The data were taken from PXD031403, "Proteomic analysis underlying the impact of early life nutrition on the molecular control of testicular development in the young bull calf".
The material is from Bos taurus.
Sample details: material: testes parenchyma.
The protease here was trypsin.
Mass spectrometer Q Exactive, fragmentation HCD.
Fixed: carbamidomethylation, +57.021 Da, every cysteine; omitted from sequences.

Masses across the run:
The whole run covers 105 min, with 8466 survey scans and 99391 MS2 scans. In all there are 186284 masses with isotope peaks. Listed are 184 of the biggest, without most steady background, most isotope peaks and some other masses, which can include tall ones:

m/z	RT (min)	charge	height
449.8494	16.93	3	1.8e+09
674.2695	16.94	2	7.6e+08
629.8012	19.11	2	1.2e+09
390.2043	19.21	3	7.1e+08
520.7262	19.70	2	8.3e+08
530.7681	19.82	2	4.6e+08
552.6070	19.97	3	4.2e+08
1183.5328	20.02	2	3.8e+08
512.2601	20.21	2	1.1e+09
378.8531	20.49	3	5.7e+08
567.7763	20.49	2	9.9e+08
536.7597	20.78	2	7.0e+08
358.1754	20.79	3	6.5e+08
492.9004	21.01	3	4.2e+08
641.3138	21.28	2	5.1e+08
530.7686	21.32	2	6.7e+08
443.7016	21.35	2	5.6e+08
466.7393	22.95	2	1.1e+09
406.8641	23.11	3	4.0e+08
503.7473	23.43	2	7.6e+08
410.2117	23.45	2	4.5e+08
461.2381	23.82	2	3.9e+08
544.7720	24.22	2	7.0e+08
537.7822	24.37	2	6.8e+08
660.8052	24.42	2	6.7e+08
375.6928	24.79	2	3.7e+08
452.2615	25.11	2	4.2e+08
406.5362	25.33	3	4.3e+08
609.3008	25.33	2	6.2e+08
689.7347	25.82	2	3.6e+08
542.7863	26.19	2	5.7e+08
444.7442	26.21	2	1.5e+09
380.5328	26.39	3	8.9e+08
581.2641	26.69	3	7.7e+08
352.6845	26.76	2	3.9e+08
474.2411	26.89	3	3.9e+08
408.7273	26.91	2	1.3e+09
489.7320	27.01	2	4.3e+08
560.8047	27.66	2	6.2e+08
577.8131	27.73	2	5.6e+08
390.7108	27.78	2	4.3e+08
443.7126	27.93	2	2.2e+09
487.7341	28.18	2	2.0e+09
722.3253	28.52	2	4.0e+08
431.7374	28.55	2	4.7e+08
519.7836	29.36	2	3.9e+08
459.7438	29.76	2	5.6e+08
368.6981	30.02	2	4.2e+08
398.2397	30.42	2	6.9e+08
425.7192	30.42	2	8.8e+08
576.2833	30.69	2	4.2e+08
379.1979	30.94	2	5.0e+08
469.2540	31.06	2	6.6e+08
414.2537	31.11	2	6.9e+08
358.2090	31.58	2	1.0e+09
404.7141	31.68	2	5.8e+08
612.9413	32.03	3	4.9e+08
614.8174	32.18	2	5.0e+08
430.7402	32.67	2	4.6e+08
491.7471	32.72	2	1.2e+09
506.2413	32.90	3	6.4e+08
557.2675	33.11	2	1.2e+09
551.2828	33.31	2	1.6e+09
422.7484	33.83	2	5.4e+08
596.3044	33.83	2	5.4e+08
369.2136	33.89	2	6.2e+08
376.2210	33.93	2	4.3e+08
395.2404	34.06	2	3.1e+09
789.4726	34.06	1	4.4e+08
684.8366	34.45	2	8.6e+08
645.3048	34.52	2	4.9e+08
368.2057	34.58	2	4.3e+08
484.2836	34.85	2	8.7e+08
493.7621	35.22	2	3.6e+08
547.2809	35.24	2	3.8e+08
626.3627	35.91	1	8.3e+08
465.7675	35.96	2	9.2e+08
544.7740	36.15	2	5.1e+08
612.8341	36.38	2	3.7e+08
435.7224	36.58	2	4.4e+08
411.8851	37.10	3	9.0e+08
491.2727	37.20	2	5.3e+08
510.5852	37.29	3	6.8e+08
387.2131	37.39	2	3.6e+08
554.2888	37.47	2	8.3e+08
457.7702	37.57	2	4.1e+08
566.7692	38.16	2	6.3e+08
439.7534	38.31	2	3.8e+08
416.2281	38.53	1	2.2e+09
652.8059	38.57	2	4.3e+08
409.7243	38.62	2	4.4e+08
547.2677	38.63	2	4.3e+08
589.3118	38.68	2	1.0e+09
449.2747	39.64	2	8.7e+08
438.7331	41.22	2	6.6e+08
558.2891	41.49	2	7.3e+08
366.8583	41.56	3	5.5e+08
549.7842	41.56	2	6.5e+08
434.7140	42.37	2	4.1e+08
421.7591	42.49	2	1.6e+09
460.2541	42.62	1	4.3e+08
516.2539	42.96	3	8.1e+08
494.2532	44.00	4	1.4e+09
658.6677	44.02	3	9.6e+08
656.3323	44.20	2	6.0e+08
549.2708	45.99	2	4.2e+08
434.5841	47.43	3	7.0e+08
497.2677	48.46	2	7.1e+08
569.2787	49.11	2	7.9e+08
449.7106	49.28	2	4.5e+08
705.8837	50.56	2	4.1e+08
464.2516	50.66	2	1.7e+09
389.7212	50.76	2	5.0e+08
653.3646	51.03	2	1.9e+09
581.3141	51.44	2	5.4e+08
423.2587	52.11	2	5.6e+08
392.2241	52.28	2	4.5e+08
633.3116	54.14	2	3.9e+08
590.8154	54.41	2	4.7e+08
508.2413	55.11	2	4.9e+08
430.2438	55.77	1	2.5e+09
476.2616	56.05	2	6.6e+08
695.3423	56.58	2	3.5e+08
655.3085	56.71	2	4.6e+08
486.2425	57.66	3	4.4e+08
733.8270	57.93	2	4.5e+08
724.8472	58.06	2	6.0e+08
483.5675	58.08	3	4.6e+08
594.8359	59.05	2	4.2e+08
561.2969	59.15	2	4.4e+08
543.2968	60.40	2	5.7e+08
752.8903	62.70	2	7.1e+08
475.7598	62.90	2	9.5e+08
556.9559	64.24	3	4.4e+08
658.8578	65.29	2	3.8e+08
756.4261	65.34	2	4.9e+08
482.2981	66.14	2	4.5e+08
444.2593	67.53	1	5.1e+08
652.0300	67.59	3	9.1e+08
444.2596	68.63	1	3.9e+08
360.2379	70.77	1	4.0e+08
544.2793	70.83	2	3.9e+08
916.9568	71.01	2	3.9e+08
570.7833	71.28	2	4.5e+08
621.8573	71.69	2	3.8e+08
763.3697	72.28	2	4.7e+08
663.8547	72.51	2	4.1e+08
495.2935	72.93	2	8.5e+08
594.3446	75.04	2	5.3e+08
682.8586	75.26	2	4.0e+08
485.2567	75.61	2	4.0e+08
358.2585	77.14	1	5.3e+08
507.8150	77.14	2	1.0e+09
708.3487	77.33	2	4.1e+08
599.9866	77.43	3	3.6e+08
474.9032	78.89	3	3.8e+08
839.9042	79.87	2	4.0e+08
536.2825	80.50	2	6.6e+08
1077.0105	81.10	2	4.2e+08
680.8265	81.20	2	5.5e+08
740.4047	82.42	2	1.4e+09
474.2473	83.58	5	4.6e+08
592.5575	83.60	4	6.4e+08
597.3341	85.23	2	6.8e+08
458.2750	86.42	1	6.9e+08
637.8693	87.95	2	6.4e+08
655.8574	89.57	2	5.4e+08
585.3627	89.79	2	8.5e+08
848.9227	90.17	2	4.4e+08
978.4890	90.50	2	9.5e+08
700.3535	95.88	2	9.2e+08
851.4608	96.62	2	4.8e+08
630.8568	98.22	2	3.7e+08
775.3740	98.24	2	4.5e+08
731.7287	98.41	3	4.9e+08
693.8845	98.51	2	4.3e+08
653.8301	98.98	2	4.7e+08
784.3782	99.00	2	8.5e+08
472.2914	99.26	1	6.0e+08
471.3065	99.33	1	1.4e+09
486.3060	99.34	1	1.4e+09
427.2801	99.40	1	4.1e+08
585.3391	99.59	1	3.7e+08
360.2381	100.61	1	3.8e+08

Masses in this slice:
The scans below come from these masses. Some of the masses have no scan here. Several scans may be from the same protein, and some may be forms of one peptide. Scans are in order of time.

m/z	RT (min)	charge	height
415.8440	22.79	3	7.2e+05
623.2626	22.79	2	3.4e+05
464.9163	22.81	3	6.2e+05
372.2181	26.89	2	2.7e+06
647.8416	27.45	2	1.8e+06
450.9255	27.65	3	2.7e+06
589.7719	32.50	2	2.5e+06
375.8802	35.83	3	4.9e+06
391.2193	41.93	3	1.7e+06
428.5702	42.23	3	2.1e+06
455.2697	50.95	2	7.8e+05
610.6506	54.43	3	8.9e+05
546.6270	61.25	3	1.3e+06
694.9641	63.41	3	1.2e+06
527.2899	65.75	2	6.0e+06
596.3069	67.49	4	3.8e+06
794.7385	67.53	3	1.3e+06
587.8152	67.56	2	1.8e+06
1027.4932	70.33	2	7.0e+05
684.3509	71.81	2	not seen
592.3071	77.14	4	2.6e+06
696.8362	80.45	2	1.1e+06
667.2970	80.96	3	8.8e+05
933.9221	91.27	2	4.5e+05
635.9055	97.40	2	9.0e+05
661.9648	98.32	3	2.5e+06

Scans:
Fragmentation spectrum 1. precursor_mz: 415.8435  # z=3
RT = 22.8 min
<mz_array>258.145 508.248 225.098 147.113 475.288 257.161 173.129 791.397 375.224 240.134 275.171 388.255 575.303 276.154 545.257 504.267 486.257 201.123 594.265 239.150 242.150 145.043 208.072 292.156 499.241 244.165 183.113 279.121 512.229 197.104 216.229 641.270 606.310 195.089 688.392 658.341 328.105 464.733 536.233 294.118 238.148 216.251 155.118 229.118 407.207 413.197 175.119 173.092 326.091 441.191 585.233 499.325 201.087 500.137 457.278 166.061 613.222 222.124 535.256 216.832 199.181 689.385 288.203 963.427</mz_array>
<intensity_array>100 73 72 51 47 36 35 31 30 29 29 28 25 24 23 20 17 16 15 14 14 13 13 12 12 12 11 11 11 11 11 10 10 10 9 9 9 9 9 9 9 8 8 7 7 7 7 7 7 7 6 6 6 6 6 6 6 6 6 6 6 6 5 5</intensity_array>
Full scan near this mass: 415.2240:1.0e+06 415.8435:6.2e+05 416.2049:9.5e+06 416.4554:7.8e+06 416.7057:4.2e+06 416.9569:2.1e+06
Peak labels: 147.113: y(1); 535.256: y(4); 195.089: b(2)
Putative peptide: GHCAPGMECVK [90%]

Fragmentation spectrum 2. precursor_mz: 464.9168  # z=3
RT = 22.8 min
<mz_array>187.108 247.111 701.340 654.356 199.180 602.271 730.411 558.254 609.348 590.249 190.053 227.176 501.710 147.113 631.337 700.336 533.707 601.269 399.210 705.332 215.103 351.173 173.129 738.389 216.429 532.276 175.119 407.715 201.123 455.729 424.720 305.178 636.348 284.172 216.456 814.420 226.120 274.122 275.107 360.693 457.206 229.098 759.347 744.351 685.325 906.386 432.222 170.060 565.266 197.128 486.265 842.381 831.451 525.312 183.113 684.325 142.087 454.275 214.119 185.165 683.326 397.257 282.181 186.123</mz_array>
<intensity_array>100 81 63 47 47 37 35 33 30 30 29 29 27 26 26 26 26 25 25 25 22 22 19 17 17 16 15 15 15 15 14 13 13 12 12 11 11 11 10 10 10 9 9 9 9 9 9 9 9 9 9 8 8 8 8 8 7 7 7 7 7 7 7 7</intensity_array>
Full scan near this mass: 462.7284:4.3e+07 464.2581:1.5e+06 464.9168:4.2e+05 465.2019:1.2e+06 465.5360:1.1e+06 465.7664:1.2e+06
Peak labels: 147.113: y(1); 397.257: y(3); 454.275: y(4); 214.119: b(2); 186.123: a(2)
Putative peptide: VNNVNGNQVGHIK [90%]

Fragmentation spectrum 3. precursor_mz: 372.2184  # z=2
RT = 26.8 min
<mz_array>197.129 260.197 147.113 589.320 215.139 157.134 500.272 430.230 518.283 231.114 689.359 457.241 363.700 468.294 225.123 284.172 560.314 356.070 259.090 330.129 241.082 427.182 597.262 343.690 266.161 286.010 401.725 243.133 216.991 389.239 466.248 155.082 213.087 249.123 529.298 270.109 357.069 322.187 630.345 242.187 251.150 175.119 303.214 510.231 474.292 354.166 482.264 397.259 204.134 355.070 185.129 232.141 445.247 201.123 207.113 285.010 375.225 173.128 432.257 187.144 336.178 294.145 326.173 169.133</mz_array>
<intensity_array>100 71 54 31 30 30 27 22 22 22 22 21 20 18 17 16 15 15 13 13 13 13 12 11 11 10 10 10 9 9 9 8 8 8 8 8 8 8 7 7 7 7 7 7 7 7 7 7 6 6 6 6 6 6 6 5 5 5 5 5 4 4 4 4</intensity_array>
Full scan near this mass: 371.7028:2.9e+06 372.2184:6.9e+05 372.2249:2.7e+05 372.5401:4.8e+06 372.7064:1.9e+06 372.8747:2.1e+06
Peak labels: 147.113: y(1); 204.134: y(2); 430.230: y(4); 529.298: y(5); 630.345: y(6); 215.139: b(2); 197.129: b(2)-H2O; 187.144: a(2); 326.173: VPE internal
Putative peptide: ITVPEGK [98%]
Another precursor seems to contribute: GPDVDIK, 2+, precursor 372.20. Ions: 155.082: b(2); 260.197: y(2); 270.109: b(3); 375.225: y(3); 474.292: y(4); 589.320: y(5)

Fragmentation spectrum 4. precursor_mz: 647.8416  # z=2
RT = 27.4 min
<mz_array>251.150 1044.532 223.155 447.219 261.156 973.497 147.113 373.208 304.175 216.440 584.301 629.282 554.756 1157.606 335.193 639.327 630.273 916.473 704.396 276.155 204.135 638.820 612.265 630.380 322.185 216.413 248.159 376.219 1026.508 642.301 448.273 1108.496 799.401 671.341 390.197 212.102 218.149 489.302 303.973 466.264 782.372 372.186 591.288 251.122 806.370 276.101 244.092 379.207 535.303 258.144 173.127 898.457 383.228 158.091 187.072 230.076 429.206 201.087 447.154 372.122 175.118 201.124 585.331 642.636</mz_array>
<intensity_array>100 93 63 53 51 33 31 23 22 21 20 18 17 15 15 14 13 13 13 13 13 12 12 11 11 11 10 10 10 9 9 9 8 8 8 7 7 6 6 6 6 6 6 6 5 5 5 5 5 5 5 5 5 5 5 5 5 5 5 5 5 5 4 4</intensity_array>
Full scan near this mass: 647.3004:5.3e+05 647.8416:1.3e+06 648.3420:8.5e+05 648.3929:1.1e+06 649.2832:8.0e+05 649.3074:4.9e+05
Peak labels: 147.113: y(1); 218.149: y(2); 376.219: y(4); 489.302: y(5); 704.396: y(7); 916.473: y(9); 973.497: y(10); 1044.532: y(11); 1157.606: y(12); 251.150: b(2); 322.185: b(3); 379.207: b(4); 591.288: b(6); 806.370: b(8); 201.124: y(2)-NH3; 898.457: y(9)-H2O; 1026.508: y(11)-H2O; 304.175: b(3)-H2O; 223.155: a(2); 639.327: precursor-NH3++
Putative peptide: HLAGPDSQLGTAK [99%]

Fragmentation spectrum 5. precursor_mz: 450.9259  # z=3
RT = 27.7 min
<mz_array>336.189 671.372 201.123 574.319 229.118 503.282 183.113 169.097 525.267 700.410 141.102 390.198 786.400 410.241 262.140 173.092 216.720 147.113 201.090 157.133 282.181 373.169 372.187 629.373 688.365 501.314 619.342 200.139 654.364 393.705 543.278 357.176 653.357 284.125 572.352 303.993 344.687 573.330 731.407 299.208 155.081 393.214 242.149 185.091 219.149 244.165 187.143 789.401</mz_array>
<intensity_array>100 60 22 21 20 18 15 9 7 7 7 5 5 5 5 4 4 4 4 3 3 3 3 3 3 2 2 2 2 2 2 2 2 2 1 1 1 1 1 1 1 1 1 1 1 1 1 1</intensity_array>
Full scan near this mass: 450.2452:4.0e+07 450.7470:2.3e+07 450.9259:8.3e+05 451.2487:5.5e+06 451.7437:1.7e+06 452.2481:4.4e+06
Peak labels: 147.113: y(1); 390.198: y(4); 503.282: y(5); 574.319: y(6); 671.372: y(7); 336.189: y(7)++; 242.149: b(2); 372.187: y(4)-H2O; 373.169: y(4)-NH3; 653.357: y(7)-H2O; 141.102: PA-CO internal; 169.097: PA internal; 282.181: PAL internal; 357.176: LADG internal; 525.267: PALADG internal
Putative peptide: QLEPLVPALADGK [40%] or QLEPLVAPLADGK [35%]
Two adjacent residues could be the other way round.

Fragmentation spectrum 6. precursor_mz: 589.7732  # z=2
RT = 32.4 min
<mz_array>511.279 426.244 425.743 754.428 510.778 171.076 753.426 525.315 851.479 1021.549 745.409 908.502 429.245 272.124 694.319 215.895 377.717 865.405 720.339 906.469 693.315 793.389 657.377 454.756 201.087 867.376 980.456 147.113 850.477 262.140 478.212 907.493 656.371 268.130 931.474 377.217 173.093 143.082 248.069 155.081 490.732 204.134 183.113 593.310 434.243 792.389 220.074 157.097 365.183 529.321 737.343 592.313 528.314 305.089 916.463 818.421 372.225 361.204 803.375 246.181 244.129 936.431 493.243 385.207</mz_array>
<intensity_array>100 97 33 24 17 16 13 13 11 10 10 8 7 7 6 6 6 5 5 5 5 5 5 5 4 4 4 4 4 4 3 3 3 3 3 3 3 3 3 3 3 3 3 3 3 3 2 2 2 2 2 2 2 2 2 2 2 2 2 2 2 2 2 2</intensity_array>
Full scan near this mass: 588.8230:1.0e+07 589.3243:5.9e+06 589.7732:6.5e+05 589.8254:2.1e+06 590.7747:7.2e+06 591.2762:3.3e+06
Peak labels: 147.113: y(1); 246.181: y(2); 361.204: y(3); 745.409: y(7); 931.474: y(9); 248.069: b(2); 305.089: b(3); 220.074: a(2)
Putative peptide: CSGEPSISDVK [90%]

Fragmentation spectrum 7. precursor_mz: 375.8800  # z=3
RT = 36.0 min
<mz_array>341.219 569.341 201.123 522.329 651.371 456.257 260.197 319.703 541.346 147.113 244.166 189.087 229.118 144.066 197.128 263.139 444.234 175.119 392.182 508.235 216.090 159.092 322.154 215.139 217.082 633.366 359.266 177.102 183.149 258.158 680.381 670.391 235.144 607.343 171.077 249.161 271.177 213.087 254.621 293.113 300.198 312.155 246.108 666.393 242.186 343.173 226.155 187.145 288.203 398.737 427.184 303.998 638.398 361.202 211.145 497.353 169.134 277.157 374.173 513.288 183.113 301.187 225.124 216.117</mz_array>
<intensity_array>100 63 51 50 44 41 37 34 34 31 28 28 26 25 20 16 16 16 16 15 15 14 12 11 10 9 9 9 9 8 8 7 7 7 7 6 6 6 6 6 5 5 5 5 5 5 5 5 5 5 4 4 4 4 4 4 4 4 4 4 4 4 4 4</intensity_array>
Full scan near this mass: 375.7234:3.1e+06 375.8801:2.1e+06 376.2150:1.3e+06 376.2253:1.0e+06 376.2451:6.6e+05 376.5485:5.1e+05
Peak labels: 147.113: y(1); 244.166: y(2); 341.219: y(3); 398.737: y(7)++; 217.082: b(2); 670.391: b(6); 226.155: y(2)-H2O; 312.155: b(3)-H2O; 189.087: a(2); 343.173: RAD internal; 456.257: LRAD internal
Putative peptide: DTLLRADPPK [80%]

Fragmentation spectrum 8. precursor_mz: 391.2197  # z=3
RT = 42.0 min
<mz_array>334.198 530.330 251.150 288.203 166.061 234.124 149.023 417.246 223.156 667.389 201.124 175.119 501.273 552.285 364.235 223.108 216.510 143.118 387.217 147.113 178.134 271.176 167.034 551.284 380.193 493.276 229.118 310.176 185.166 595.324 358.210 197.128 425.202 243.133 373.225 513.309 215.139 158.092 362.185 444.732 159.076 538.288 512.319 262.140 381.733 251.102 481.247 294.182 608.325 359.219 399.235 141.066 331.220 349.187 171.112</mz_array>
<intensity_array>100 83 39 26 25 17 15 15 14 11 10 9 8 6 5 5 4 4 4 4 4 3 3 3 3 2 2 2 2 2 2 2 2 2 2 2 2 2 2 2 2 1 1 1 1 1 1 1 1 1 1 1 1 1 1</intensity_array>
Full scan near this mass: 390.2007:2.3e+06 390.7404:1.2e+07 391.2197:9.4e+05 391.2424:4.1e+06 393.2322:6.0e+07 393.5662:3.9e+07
Peak labels: 175.119: y(1); 288.203: y(2); 417.246: y(3); 530.330: y(4); 399.235: b(3); 158.092: y(1)-NH3; 271.176: y(2)-NH3; 512.319: y(4)-H2O; 513.309: y(4)-NH3
Putative peptide: LREENLELR [85%]

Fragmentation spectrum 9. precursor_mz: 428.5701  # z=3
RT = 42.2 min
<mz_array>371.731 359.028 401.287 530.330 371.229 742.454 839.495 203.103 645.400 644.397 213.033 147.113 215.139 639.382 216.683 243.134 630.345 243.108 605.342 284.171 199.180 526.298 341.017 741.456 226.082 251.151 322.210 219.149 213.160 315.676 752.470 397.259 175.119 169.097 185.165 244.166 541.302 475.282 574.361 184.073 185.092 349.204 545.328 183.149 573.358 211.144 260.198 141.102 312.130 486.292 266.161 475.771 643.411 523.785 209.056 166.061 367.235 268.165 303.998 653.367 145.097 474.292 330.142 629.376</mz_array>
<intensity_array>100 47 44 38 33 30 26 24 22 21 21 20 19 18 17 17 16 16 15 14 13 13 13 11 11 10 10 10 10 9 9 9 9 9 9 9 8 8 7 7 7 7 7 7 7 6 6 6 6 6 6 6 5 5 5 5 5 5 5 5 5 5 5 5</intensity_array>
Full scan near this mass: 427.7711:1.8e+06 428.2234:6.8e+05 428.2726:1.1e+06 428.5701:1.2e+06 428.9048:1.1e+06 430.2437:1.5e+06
Peak labels: none
Putative peptide: unassigned

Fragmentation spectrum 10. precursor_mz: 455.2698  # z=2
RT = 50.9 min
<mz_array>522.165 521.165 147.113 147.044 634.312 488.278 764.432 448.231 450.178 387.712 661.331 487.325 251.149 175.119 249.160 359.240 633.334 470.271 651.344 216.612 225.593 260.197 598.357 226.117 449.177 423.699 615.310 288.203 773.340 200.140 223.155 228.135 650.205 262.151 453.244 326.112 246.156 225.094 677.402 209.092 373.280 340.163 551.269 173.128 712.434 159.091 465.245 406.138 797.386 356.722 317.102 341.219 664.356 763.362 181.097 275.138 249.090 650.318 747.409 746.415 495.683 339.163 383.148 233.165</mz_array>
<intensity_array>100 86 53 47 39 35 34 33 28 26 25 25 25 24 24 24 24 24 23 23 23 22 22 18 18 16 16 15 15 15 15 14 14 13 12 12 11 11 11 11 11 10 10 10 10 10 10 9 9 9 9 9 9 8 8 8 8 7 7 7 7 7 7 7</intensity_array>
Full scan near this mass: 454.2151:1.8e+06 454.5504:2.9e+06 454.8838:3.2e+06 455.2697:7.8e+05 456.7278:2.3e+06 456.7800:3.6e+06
Peak labels: 147.113: y(1); 251.149: b(2); 551.269: b(4); 664.356: b(5); 223.155: a(2); 159.091: W immonium
Putative peptide: HLNWIVK [90%]

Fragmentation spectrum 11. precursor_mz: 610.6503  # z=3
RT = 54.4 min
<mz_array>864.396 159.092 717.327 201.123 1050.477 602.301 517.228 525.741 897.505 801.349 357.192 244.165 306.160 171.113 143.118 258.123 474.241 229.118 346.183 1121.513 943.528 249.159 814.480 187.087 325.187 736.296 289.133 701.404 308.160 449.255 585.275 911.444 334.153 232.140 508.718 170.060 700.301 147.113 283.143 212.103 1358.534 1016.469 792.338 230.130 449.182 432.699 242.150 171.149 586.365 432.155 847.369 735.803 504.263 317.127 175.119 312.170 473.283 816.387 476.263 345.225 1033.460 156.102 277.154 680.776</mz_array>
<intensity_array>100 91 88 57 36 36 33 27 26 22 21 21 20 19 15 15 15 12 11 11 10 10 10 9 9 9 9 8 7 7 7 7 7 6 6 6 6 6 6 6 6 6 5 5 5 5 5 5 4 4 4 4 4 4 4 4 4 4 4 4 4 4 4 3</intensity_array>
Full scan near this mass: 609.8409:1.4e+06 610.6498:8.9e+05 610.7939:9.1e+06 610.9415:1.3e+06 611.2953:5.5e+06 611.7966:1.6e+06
Peak labels: 175.119: y(1); 345.225: y(3); 473.283: y(4); 586.365: y(5); 701.404: y(6); 814.480: y(7); 943.528: y(8); 816.387: y(15)++; 1016.469: b(10); 171.149: a(2)
Putative peptide: VVGRN(+0.98)GESSELDLQGIR [75%]

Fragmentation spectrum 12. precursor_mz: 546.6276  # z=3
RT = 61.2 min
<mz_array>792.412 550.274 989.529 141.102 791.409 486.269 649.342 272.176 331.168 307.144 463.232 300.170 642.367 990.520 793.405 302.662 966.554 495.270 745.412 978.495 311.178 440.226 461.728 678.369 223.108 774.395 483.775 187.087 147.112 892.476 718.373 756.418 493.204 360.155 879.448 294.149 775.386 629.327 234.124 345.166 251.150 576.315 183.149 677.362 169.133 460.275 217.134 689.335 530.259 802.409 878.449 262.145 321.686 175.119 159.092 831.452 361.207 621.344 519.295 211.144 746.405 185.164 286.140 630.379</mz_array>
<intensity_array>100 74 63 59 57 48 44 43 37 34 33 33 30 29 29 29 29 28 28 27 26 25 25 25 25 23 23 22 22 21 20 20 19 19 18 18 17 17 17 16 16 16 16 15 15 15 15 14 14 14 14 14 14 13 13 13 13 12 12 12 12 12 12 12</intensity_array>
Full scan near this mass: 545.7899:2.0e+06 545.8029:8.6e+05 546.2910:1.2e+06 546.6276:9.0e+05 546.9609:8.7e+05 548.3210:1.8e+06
Peak labels: 147.112: y(1); 262.145: y(2); 361.207: y(3); 460.275: y(4); 630.379: y(6); 745.412: y(7); 892.476: y(8); 989.529: y(9); 495.270: y(9)++; 251.150: b(2); 550.274: b(5); 649.342: b(6); 746.405: b(7); 486.269: y(9)-H2O++; 621.344: a(6); 286.140: DAV internal; 360.155: PFD internal; 530.259: PFDAV internal; 629.327: PFDAVV internal
Putative peptide: IHGQNVPFDAVVVDK [99%]
Another precursor seems to contribute: LWNTLGVCK, 2+, precursor 545.79. Ions: 300.170: b(2); 307.144: y(2); 463.232: y(4); 576.315: y(5); 677.362: y(6); 791.409: y(7)

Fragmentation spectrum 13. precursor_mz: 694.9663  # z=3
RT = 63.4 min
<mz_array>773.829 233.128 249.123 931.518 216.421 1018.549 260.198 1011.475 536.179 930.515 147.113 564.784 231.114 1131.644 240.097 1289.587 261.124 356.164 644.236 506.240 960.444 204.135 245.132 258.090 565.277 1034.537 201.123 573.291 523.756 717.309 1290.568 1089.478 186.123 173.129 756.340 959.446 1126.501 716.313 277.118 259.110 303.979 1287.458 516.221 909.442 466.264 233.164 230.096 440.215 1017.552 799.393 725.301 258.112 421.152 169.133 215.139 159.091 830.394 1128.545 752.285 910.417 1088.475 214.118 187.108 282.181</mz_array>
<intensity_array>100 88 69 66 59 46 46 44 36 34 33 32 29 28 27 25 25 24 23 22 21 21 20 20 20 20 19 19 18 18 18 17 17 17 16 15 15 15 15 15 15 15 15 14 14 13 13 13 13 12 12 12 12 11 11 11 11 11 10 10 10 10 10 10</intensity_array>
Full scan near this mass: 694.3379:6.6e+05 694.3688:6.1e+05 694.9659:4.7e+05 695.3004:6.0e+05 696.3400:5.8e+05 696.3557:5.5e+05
Peak labels: 147.113: y(1); 260.198: y(2); 799.393: y(7); 1011.475: y(9); 506.240: y(9)++; 1126.501: y(10); 725.301: y(12)++; 773.829: y(13)++; 277.118: b(2); 259.110: b(2)-H2O; 356.164: b(3)-H2O; 249.123: a(2); 421.152: YPC internal; 536.179: PCYD internal
Putative peptide: EFPYPCYDPDTHEGDLK [99%]

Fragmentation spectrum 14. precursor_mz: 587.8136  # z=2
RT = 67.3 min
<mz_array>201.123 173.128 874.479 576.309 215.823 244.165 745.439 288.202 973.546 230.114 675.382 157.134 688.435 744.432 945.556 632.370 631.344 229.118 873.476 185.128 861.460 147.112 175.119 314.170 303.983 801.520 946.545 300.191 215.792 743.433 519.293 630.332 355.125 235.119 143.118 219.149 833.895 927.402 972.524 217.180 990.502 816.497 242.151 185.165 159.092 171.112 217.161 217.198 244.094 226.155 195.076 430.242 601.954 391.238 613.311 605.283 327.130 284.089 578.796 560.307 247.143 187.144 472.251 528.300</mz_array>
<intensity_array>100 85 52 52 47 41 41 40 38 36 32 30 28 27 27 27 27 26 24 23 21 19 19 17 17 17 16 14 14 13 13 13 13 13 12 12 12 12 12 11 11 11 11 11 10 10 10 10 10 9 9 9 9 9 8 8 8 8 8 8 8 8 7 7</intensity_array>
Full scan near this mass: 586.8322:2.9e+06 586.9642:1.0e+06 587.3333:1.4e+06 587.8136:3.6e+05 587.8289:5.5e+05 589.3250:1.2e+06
Peak labels: 175.119: y(1); 519.293: y(5); 576.309: y(6); 675.382: y(7); 861.460: y(8); 990.502: y(9); 185.128: b(2); 314.170: b(3); 157.134: a(2); 159.092: W immonium
Putative peptide: ALEWVGGISSR [99%]

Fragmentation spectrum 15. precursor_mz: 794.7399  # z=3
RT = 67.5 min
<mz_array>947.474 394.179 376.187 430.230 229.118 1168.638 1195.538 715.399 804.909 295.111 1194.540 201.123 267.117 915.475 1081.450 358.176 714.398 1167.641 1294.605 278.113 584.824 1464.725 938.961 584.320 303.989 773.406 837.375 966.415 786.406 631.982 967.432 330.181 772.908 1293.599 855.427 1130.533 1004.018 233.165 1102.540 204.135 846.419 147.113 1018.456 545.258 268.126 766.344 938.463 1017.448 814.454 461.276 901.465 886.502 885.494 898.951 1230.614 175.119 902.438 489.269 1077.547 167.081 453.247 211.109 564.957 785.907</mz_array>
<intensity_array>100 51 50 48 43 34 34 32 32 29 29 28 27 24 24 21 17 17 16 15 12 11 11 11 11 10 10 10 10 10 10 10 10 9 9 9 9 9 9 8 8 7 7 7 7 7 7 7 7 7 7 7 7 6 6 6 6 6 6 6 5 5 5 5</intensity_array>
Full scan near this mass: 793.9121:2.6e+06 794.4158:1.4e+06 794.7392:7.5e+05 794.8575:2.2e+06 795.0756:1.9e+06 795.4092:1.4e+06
Peak labels: 147.113: y(1); 204.135: y(2); 430.230: y(4); 545.258: y(5); 901.465: y(8); 804.909: y(15)++; 898.951: y(17)++; 947.474: y(18)++; 1004.018: y(19)++; 1077.547: y(20)++; 229.118: b(2); 376.187: b(3); 489.269: b(4); 855.427: b(16)++; 772.908: y(15)-CH4SO++; 915.475: y(18)-CH4SO++; 938.463: y(18)-H2O++; 938.961: y(18)-NH3++; 211.109: b(2)-H2O; 358.176: b(3)-H2O; 201.123: a(2); 461.276: a(4); 773.406: precursor-CH4SO+++
Putative peptide: EVFLPSTPGLGM(+15.99)HVEVKDPEGK [99%]

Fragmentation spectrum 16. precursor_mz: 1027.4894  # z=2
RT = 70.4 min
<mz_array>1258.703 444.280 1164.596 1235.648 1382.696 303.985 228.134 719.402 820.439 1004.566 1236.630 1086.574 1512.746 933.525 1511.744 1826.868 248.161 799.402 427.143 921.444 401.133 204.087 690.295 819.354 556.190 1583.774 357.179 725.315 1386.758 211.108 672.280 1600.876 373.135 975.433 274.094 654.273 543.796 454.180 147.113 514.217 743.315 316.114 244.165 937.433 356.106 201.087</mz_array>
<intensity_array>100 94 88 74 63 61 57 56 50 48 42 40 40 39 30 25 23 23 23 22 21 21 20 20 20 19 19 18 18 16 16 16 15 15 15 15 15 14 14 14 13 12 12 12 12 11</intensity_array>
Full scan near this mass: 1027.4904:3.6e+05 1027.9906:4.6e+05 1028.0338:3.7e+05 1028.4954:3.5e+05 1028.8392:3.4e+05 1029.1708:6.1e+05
Peak labels: 147.113: y(1); 248.161: y(2); 444.280: y(4); 719.402: y(7); 820.439: y(8); 933.525: y(9); 1004.566: y(10); 1164.596: y(11); 1235.648: y(12); 1382.696: y(13); 1511.744: y(14); 1826.868: y(17); 228.134: b(2); 357.179: b(3); 672.280: b(6); 819.354: b(7); 211.108: b(2)-NH3; 654.273: b(6)-H2O; 201.087: AE internal; 316.114: EDA internal; 373.135: QED internal; 1512.746: y(14) isotope
Putative peptide: VQEDAEFACALTSSTPVTK [99%]

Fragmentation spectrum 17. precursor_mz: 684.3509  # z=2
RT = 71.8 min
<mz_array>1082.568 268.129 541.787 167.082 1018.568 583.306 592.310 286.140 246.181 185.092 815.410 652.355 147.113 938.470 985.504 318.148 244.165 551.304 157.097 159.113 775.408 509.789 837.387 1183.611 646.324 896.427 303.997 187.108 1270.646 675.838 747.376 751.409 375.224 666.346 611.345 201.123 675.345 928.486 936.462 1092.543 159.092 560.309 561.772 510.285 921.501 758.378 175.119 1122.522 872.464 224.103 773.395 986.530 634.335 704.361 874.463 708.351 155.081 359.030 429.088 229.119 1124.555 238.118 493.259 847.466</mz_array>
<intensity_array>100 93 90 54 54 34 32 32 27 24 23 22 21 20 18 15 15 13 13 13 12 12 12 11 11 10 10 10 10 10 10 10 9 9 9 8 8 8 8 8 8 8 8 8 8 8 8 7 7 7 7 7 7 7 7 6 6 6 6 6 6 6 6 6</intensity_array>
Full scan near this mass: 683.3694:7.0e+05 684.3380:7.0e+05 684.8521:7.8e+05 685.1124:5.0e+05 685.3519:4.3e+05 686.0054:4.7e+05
Peak labels: 147.113: y(1); 246.181: y(2); 375.224: y(3); 611.345: y(5); 758.378: y(6); 815.410: y(7); 928.486: y(8); 985.504: y(9); 493.259: y(9)++; 1082.568: y(10); 541.787: y(10)++; 1183.611: y(11); 592.310: y(11)++; 1270.646: y(12); 185.092: b(2); 286.140: b(3); 1122.522: b(11); 561.772: b(11)++; 751.409: y(7)-CH4SO; 1018.568: y(10)-CH4SO; 509.789: y(10)-CH4SO++; 560.309: y(11)-CH4SO++; 583.306: y(11)-H2O++; 167.082: b(2)-H2O; 268.129: b(3)-H2O; 157.097: a(2); 652.355: precursor-CH4SO++; 675.345: precursor-H2O++; 675.838: precursor-NH3++; 155.081: PG internal; 201.123: VE-CO internal; 229.119: VE internal; 318.148: LGM(+15.99) internal
Putative peptide: PSTPGLGM(+15.99)HVEVK [99%]

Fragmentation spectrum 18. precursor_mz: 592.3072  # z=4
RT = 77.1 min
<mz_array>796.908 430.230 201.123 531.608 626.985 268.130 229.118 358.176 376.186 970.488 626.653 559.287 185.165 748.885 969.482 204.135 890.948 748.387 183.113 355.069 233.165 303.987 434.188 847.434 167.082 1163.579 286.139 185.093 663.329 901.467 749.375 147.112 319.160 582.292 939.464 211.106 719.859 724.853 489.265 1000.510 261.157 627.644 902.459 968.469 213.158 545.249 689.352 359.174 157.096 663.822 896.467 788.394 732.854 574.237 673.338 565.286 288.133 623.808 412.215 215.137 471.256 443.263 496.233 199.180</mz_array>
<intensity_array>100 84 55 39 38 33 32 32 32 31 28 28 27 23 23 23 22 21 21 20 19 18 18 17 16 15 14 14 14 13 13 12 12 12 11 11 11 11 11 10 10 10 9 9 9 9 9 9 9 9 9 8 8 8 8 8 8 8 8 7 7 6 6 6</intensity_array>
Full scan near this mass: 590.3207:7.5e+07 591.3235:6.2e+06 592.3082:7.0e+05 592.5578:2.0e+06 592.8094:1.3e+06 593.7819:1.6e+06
Against scan 15, this peptide measures about 16.00 Da lighter. Shared peaks include scan 15's b(2), b(3), b(4), y(1), y(2), y(4), y(5) and y(8). Shifted by that mass, divided by the ion's charge: scan 15's b(16)++ to 847.434, y(15)++ to 796.908, y(17)++ to 890.948, y(18)++ to 939.464.
Peak labels: 147.112: y(1); 204.135: y(2); 430.230: y(4); 545.249: y(5); 901.467: y(8); 663.329: y(12)++; 748.387: y(14)++; 796.908: y(15)++; 531.608: y(15)+++; 565.286: y(16)+++; 890.948: y(17)++; 939.464: y(18)++; 626.653: y(18)+++; 229.118: b(2); 376.186: b(3); 489.265: b(4); 847.434: b(16)++; 412.215: y(4)-H2O; 788.394: y(15)-NH3++; 211.106: b(2)-H2O; 358.176: b(3)-H2O; 471.256: b(4)-H2O; 201.123: a(2); 157.096: PS-CO internal; 167.082: PS-H2O internal; 185.093: PS internal; 233.165: FL-CO internal; 261.157: FL internal; 268.130: PST-H2O internal; 286.139: PST internal; 359.174: GLGM internal; 626.985: y(18)+++ isotope; 748.885: y(14)++ isotope
Putative peptide: EVFLPSTPGLGMHVEVKDPEGK [99%]

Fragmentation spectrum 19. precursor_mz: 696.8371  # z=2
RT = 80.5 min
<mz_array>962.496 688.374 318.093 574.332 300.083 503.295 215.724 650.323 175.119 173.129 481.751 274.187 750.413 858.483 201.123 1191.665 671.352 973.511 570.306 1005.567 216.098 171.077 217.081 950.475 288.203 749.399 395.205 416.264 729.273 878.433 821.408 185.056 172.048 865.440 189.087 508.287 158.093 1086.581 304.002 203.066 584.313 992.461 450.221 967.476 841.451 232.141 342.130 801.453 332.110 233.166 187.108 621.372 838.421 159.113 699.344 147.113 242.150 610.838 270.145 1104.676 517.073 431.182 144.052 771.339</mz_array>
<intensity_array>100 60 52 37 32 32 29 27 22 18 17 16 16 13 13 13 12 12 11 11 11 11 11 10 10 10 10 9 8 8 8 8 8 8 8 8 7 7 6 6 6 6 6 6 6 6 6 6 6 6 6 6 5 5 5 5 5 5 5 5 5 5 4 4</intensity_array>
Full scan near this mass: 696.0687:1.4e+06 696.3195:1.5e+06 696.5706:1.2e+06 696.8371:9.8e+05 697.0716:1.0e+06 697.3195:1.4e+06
Peak labels: 175.119: y(1); 232.141: y(2); 395.205: y(3); 508.287: y(4); 621.372: y(5); 750.413: y(6); 865.440: y(7); 962.496: y(8); 481.751: y(8)++; 203.066: b(2); 318.093: b(3); 431.182: b(4); 158.093: y(1)-NH3; 185.056: b(2)-H2O; 300.083: b(3)-H2O; 342.130: PDE internal
Putative peptide: DSDLPDELLYGR [99%]

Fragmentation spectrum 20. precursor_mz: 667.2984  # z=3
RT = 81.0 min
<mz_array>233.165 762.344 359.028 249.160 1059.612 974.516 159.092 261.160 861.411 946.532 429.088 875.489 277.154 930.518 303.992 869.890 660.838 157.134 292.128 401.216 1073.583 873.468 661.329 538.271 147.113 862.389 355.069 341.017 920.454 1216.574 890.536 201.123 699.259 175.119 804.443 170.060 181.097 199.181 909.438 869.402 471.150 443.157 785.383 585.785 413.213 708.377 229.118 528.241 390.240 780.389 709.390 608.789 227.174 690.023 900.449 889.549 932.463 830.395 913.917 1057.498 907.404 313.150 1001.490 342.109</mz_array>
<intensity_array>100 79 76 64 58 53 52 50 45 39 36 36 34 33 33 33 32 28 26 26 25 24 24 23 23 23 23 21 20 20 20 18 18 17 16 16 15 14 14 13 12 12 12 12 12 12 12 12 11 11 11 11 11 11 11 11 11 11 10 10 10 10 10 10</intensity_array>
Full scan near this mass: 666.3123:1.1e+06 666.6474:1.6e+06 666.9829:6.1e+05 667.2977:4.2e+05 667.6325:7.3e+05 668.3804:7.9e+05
Peak labels: 147.113: y(1); 413.213: y(3); 528.241: y(4); 762.344: y(6); 861.411: y(7); 907.404: y(15)++; 869.890: y(14)-H2O++; 159.092: W immonium
Putative peptide: WGDEVEYM(+15.99)LVSFDHEK [90%]

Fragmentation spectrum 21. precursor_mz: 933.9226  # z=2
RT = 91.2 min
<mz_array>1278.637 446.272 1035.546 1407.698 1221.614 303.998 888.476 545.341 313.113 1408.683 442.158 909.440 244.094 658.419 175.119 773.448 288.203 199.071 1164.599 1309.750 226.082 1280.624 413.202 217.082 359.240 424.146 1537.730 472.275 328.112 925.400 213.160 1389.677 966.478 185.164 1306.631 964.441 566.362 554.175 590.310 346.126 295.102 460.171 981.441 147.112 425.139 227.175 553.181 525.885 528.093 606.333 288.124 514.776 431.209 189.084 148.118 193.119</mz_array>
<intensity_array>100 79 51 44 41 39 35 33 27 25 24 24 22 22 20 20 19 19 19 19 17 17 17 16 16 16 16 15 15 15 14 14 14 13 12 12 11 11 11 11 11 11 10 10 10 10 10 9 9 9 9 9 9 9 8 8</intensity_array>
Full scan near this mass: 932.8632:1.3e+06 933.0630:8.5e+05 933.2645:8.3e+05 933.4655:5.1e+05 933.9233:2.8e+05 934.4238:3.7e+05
Peak labels: 175.119: y(1); 288.203: y(2); 359.240: y(3); 446.272: y(4); 545.341: y(5); 658.419: y(6); 773.448: y(7); 888.476: y(8); 1035.546: y(9); 1164.599: y(10); 1221.614: y(11); 1278.637: y(12); 1407.698: y(13); 244.094: b(2); 460.171: b(4); 1389.677: y(13)-H2O; 226.082: b(2)-H2O; 313.113: b(3)-H2O; 442.158: b(4)-H2O; 925.400: precursor-NH3++; 185.164: LV-CO internal; 199.071: SE-H2O internal; 213.160: LV internal; 217.082: SE internal; 328.112: SEE-H2O internal; 346.126: SEE internal
Putative peptide: ENSEEGGEFDDLVSALR [99%]

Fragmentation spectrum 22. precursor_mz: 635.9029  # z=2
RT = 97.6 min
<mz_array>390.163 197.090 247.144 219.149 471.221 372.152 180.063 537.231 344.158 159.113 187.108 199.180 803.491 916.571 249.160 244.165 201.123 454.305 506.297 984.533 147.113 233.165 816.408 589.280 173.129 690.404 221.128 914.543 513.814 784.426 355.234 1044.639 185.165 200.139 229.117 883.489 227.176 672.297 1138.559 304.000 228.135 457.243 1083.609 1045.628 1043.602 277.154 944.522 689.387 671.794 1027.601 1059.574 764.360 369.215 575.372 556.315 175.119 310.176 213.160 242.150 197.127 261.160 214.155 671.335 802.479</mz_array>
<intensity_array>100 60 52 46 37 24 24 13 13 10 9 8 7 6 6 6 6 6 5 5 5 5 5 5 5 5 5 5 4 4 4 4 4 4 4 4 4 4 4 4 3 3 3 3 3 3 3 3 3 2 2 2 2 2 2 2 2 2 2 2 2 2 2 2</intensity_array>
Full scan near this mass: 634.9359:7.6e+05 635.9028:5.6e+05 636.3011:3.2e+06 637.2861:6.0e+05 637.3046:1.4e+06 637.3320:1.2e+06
Peak labels: 147.113: y(1); 575.372: y(5); 690.404: y(6); 803.491: y(7); 916.571: y(8); 1044.639: y(9); 227.176: b(2); 355.234: b(3); 1027.601: y(9)-NH3; 513.814: y(9)-H2O++; 199.180: a(2)
Putative peptide: LLQIIDTTLLK [90%]

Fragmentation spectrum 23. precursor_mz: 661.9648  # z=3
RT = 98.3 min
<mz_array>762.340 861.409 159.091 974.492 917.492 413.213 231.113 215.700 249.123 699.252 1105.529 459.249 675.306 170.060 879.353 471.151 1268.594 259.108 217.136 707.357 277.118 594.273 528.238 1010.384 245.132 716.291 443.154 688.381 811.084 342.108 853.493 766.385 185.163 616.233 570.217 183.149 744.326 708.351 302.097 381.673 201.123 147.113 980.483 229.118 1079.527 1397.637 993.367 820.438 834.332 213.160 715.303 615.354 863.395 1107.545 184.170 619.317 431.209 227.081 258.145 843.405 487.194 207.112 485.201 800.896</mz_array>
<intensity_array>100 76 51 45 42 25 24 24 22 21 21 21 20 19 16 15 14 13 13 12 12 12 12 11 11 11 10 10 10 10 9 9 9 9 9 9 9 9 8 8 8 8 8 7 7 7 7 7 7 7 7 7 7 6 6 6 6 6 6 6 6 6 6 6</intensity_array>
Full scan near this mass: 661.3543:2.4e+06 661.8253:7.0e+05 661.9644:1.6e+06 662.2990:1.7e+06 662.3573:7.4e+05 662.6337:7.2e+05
Compared with scan 20, the neutral mass is about 16.00 Da lighter. Shared peaks include that scan's y(1), y(3), y(4), y(6) and y(7).
Peak labels: 147.113: y(1); 413.213: y(3); 207.112: y(3)++; 528.238: y(4); 675.306: y(5); 762.340: y(6); 381.673: y(6)++; 861.409: y(7); 431.209: y(7)++; 974.492: y(8); 1105.529: y(9); 1268.594: y(10); 1397.637: y(11); 716.291: b(6); 879.353: b(7); 1010.384: b(8); 258.145: y(2)-H2O; 744.326: y(6)-H2O; 843.405: y(7)-H2O; 185.163: LV-CO internal; 201.123: EV-CO internal; 213.160: LV internal; 217.136: ML-CO internal; 229.118: EV internal; 245.132: ML internal; 302.097: GDE internal; 487.194: SFDH internal; 159.091: W immonium
Putative peptide: WGDEVEYMLVSFDHEK [99%]
Another precursor seems to contribute: EFEPLLNWM(+15.99)K, 2+, precursor 661.83. Ions: 277.118: b(2); 594.273: y(4); 707.357: y(5); 820.438: y(6); 917.492: y(7)

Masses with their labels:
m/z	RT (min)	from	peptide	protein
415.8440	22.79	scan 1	GHCAPGMECVK	IGFBP7
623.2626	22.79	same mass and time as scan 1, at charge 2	GHCAPGMECVK	IGFBP7
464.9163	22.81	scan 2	VNNVNGNQVGHIK	HLTF
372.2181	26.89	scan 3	ITVPEGK	PCOLCE2
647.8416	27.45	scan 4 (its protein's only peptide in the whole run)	HLAGPDSQLGTAK	EIF2B4 (rests on one peptide)
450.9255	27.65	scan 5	QLEPLVPALADGK (only a guess)	-
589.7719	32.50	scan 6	CSGEPSISDVK	HLTF
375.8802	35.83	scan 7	DTLLRADPPK (uncertain)	-
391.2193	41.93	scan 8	LREENLELR	-
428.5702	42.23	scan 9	no label	-
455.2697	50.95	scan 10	HLNWIVK	GZMA
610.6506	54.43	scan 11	VVGRN(+0.98)GESSELDLQGIR (uncertain)	CNPY2, if the peptide is right
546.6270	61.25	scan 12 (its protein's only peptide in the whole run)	IHGQNVPFDAVVVDK	CLSTN1 (rests on one peptide)
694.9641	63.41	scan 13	EFPYPCYDPDTHEGDLK	GZMA
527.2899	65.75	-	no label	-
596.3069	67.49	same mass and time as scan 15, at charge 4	EVFLPSTPGLGM(+15.99)HVEVKDPEGK	TMED4
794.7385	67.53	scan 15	EVFLPSTPGLGM(+15.99)HVEVKDPEGK	TMED4
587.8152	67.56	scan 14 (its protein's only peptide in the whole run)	ALEWVGGISSR	a variant or close relative of Ig-like domain-containing protein (A0A3Q1M667) (rests on one peptide)
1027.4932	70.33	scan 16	VQEDAEFACALTSSTPVTK	HLTF
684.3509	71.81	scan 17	PSTPGLGM(+15.99)HVEVK	TMED4
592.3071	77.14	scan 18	EVFLPSTPGLGMHVEVKDPEGK	TMED4
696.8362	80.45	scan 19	DSDLPDELLYGR	LANCL2
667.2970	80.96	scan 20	WGDEVEYM(+15.99)LVSFDHEK	GCLC
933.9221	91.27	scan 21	ENSEEGGEFDDLVSALR	DAAM1
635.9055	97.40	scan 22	LLQIIDTTLLK	VPS39
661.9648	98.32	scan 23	WGDEVEYMLVSFDHEK	GCLC

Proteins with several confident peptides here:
- Scans 2, 6 and 16: 3 peptides of Helicase-like transcription factor (HLTF, A0AAA9RXM7). These scans cover residues 100-112, 360-370 and 435-453 of its 1010 residues.
- Scans 10 and 13: 2 peptides of GZMA protein (GZMA, A5PK33). These scans cover residues 97-113 and 247-253 of its 259 residues.
- Scans 15, 17 and 18: 2 peptides of TMED4 protein (TMED4, A4FV10). These scans cover residues 80-101 of its 241 residues.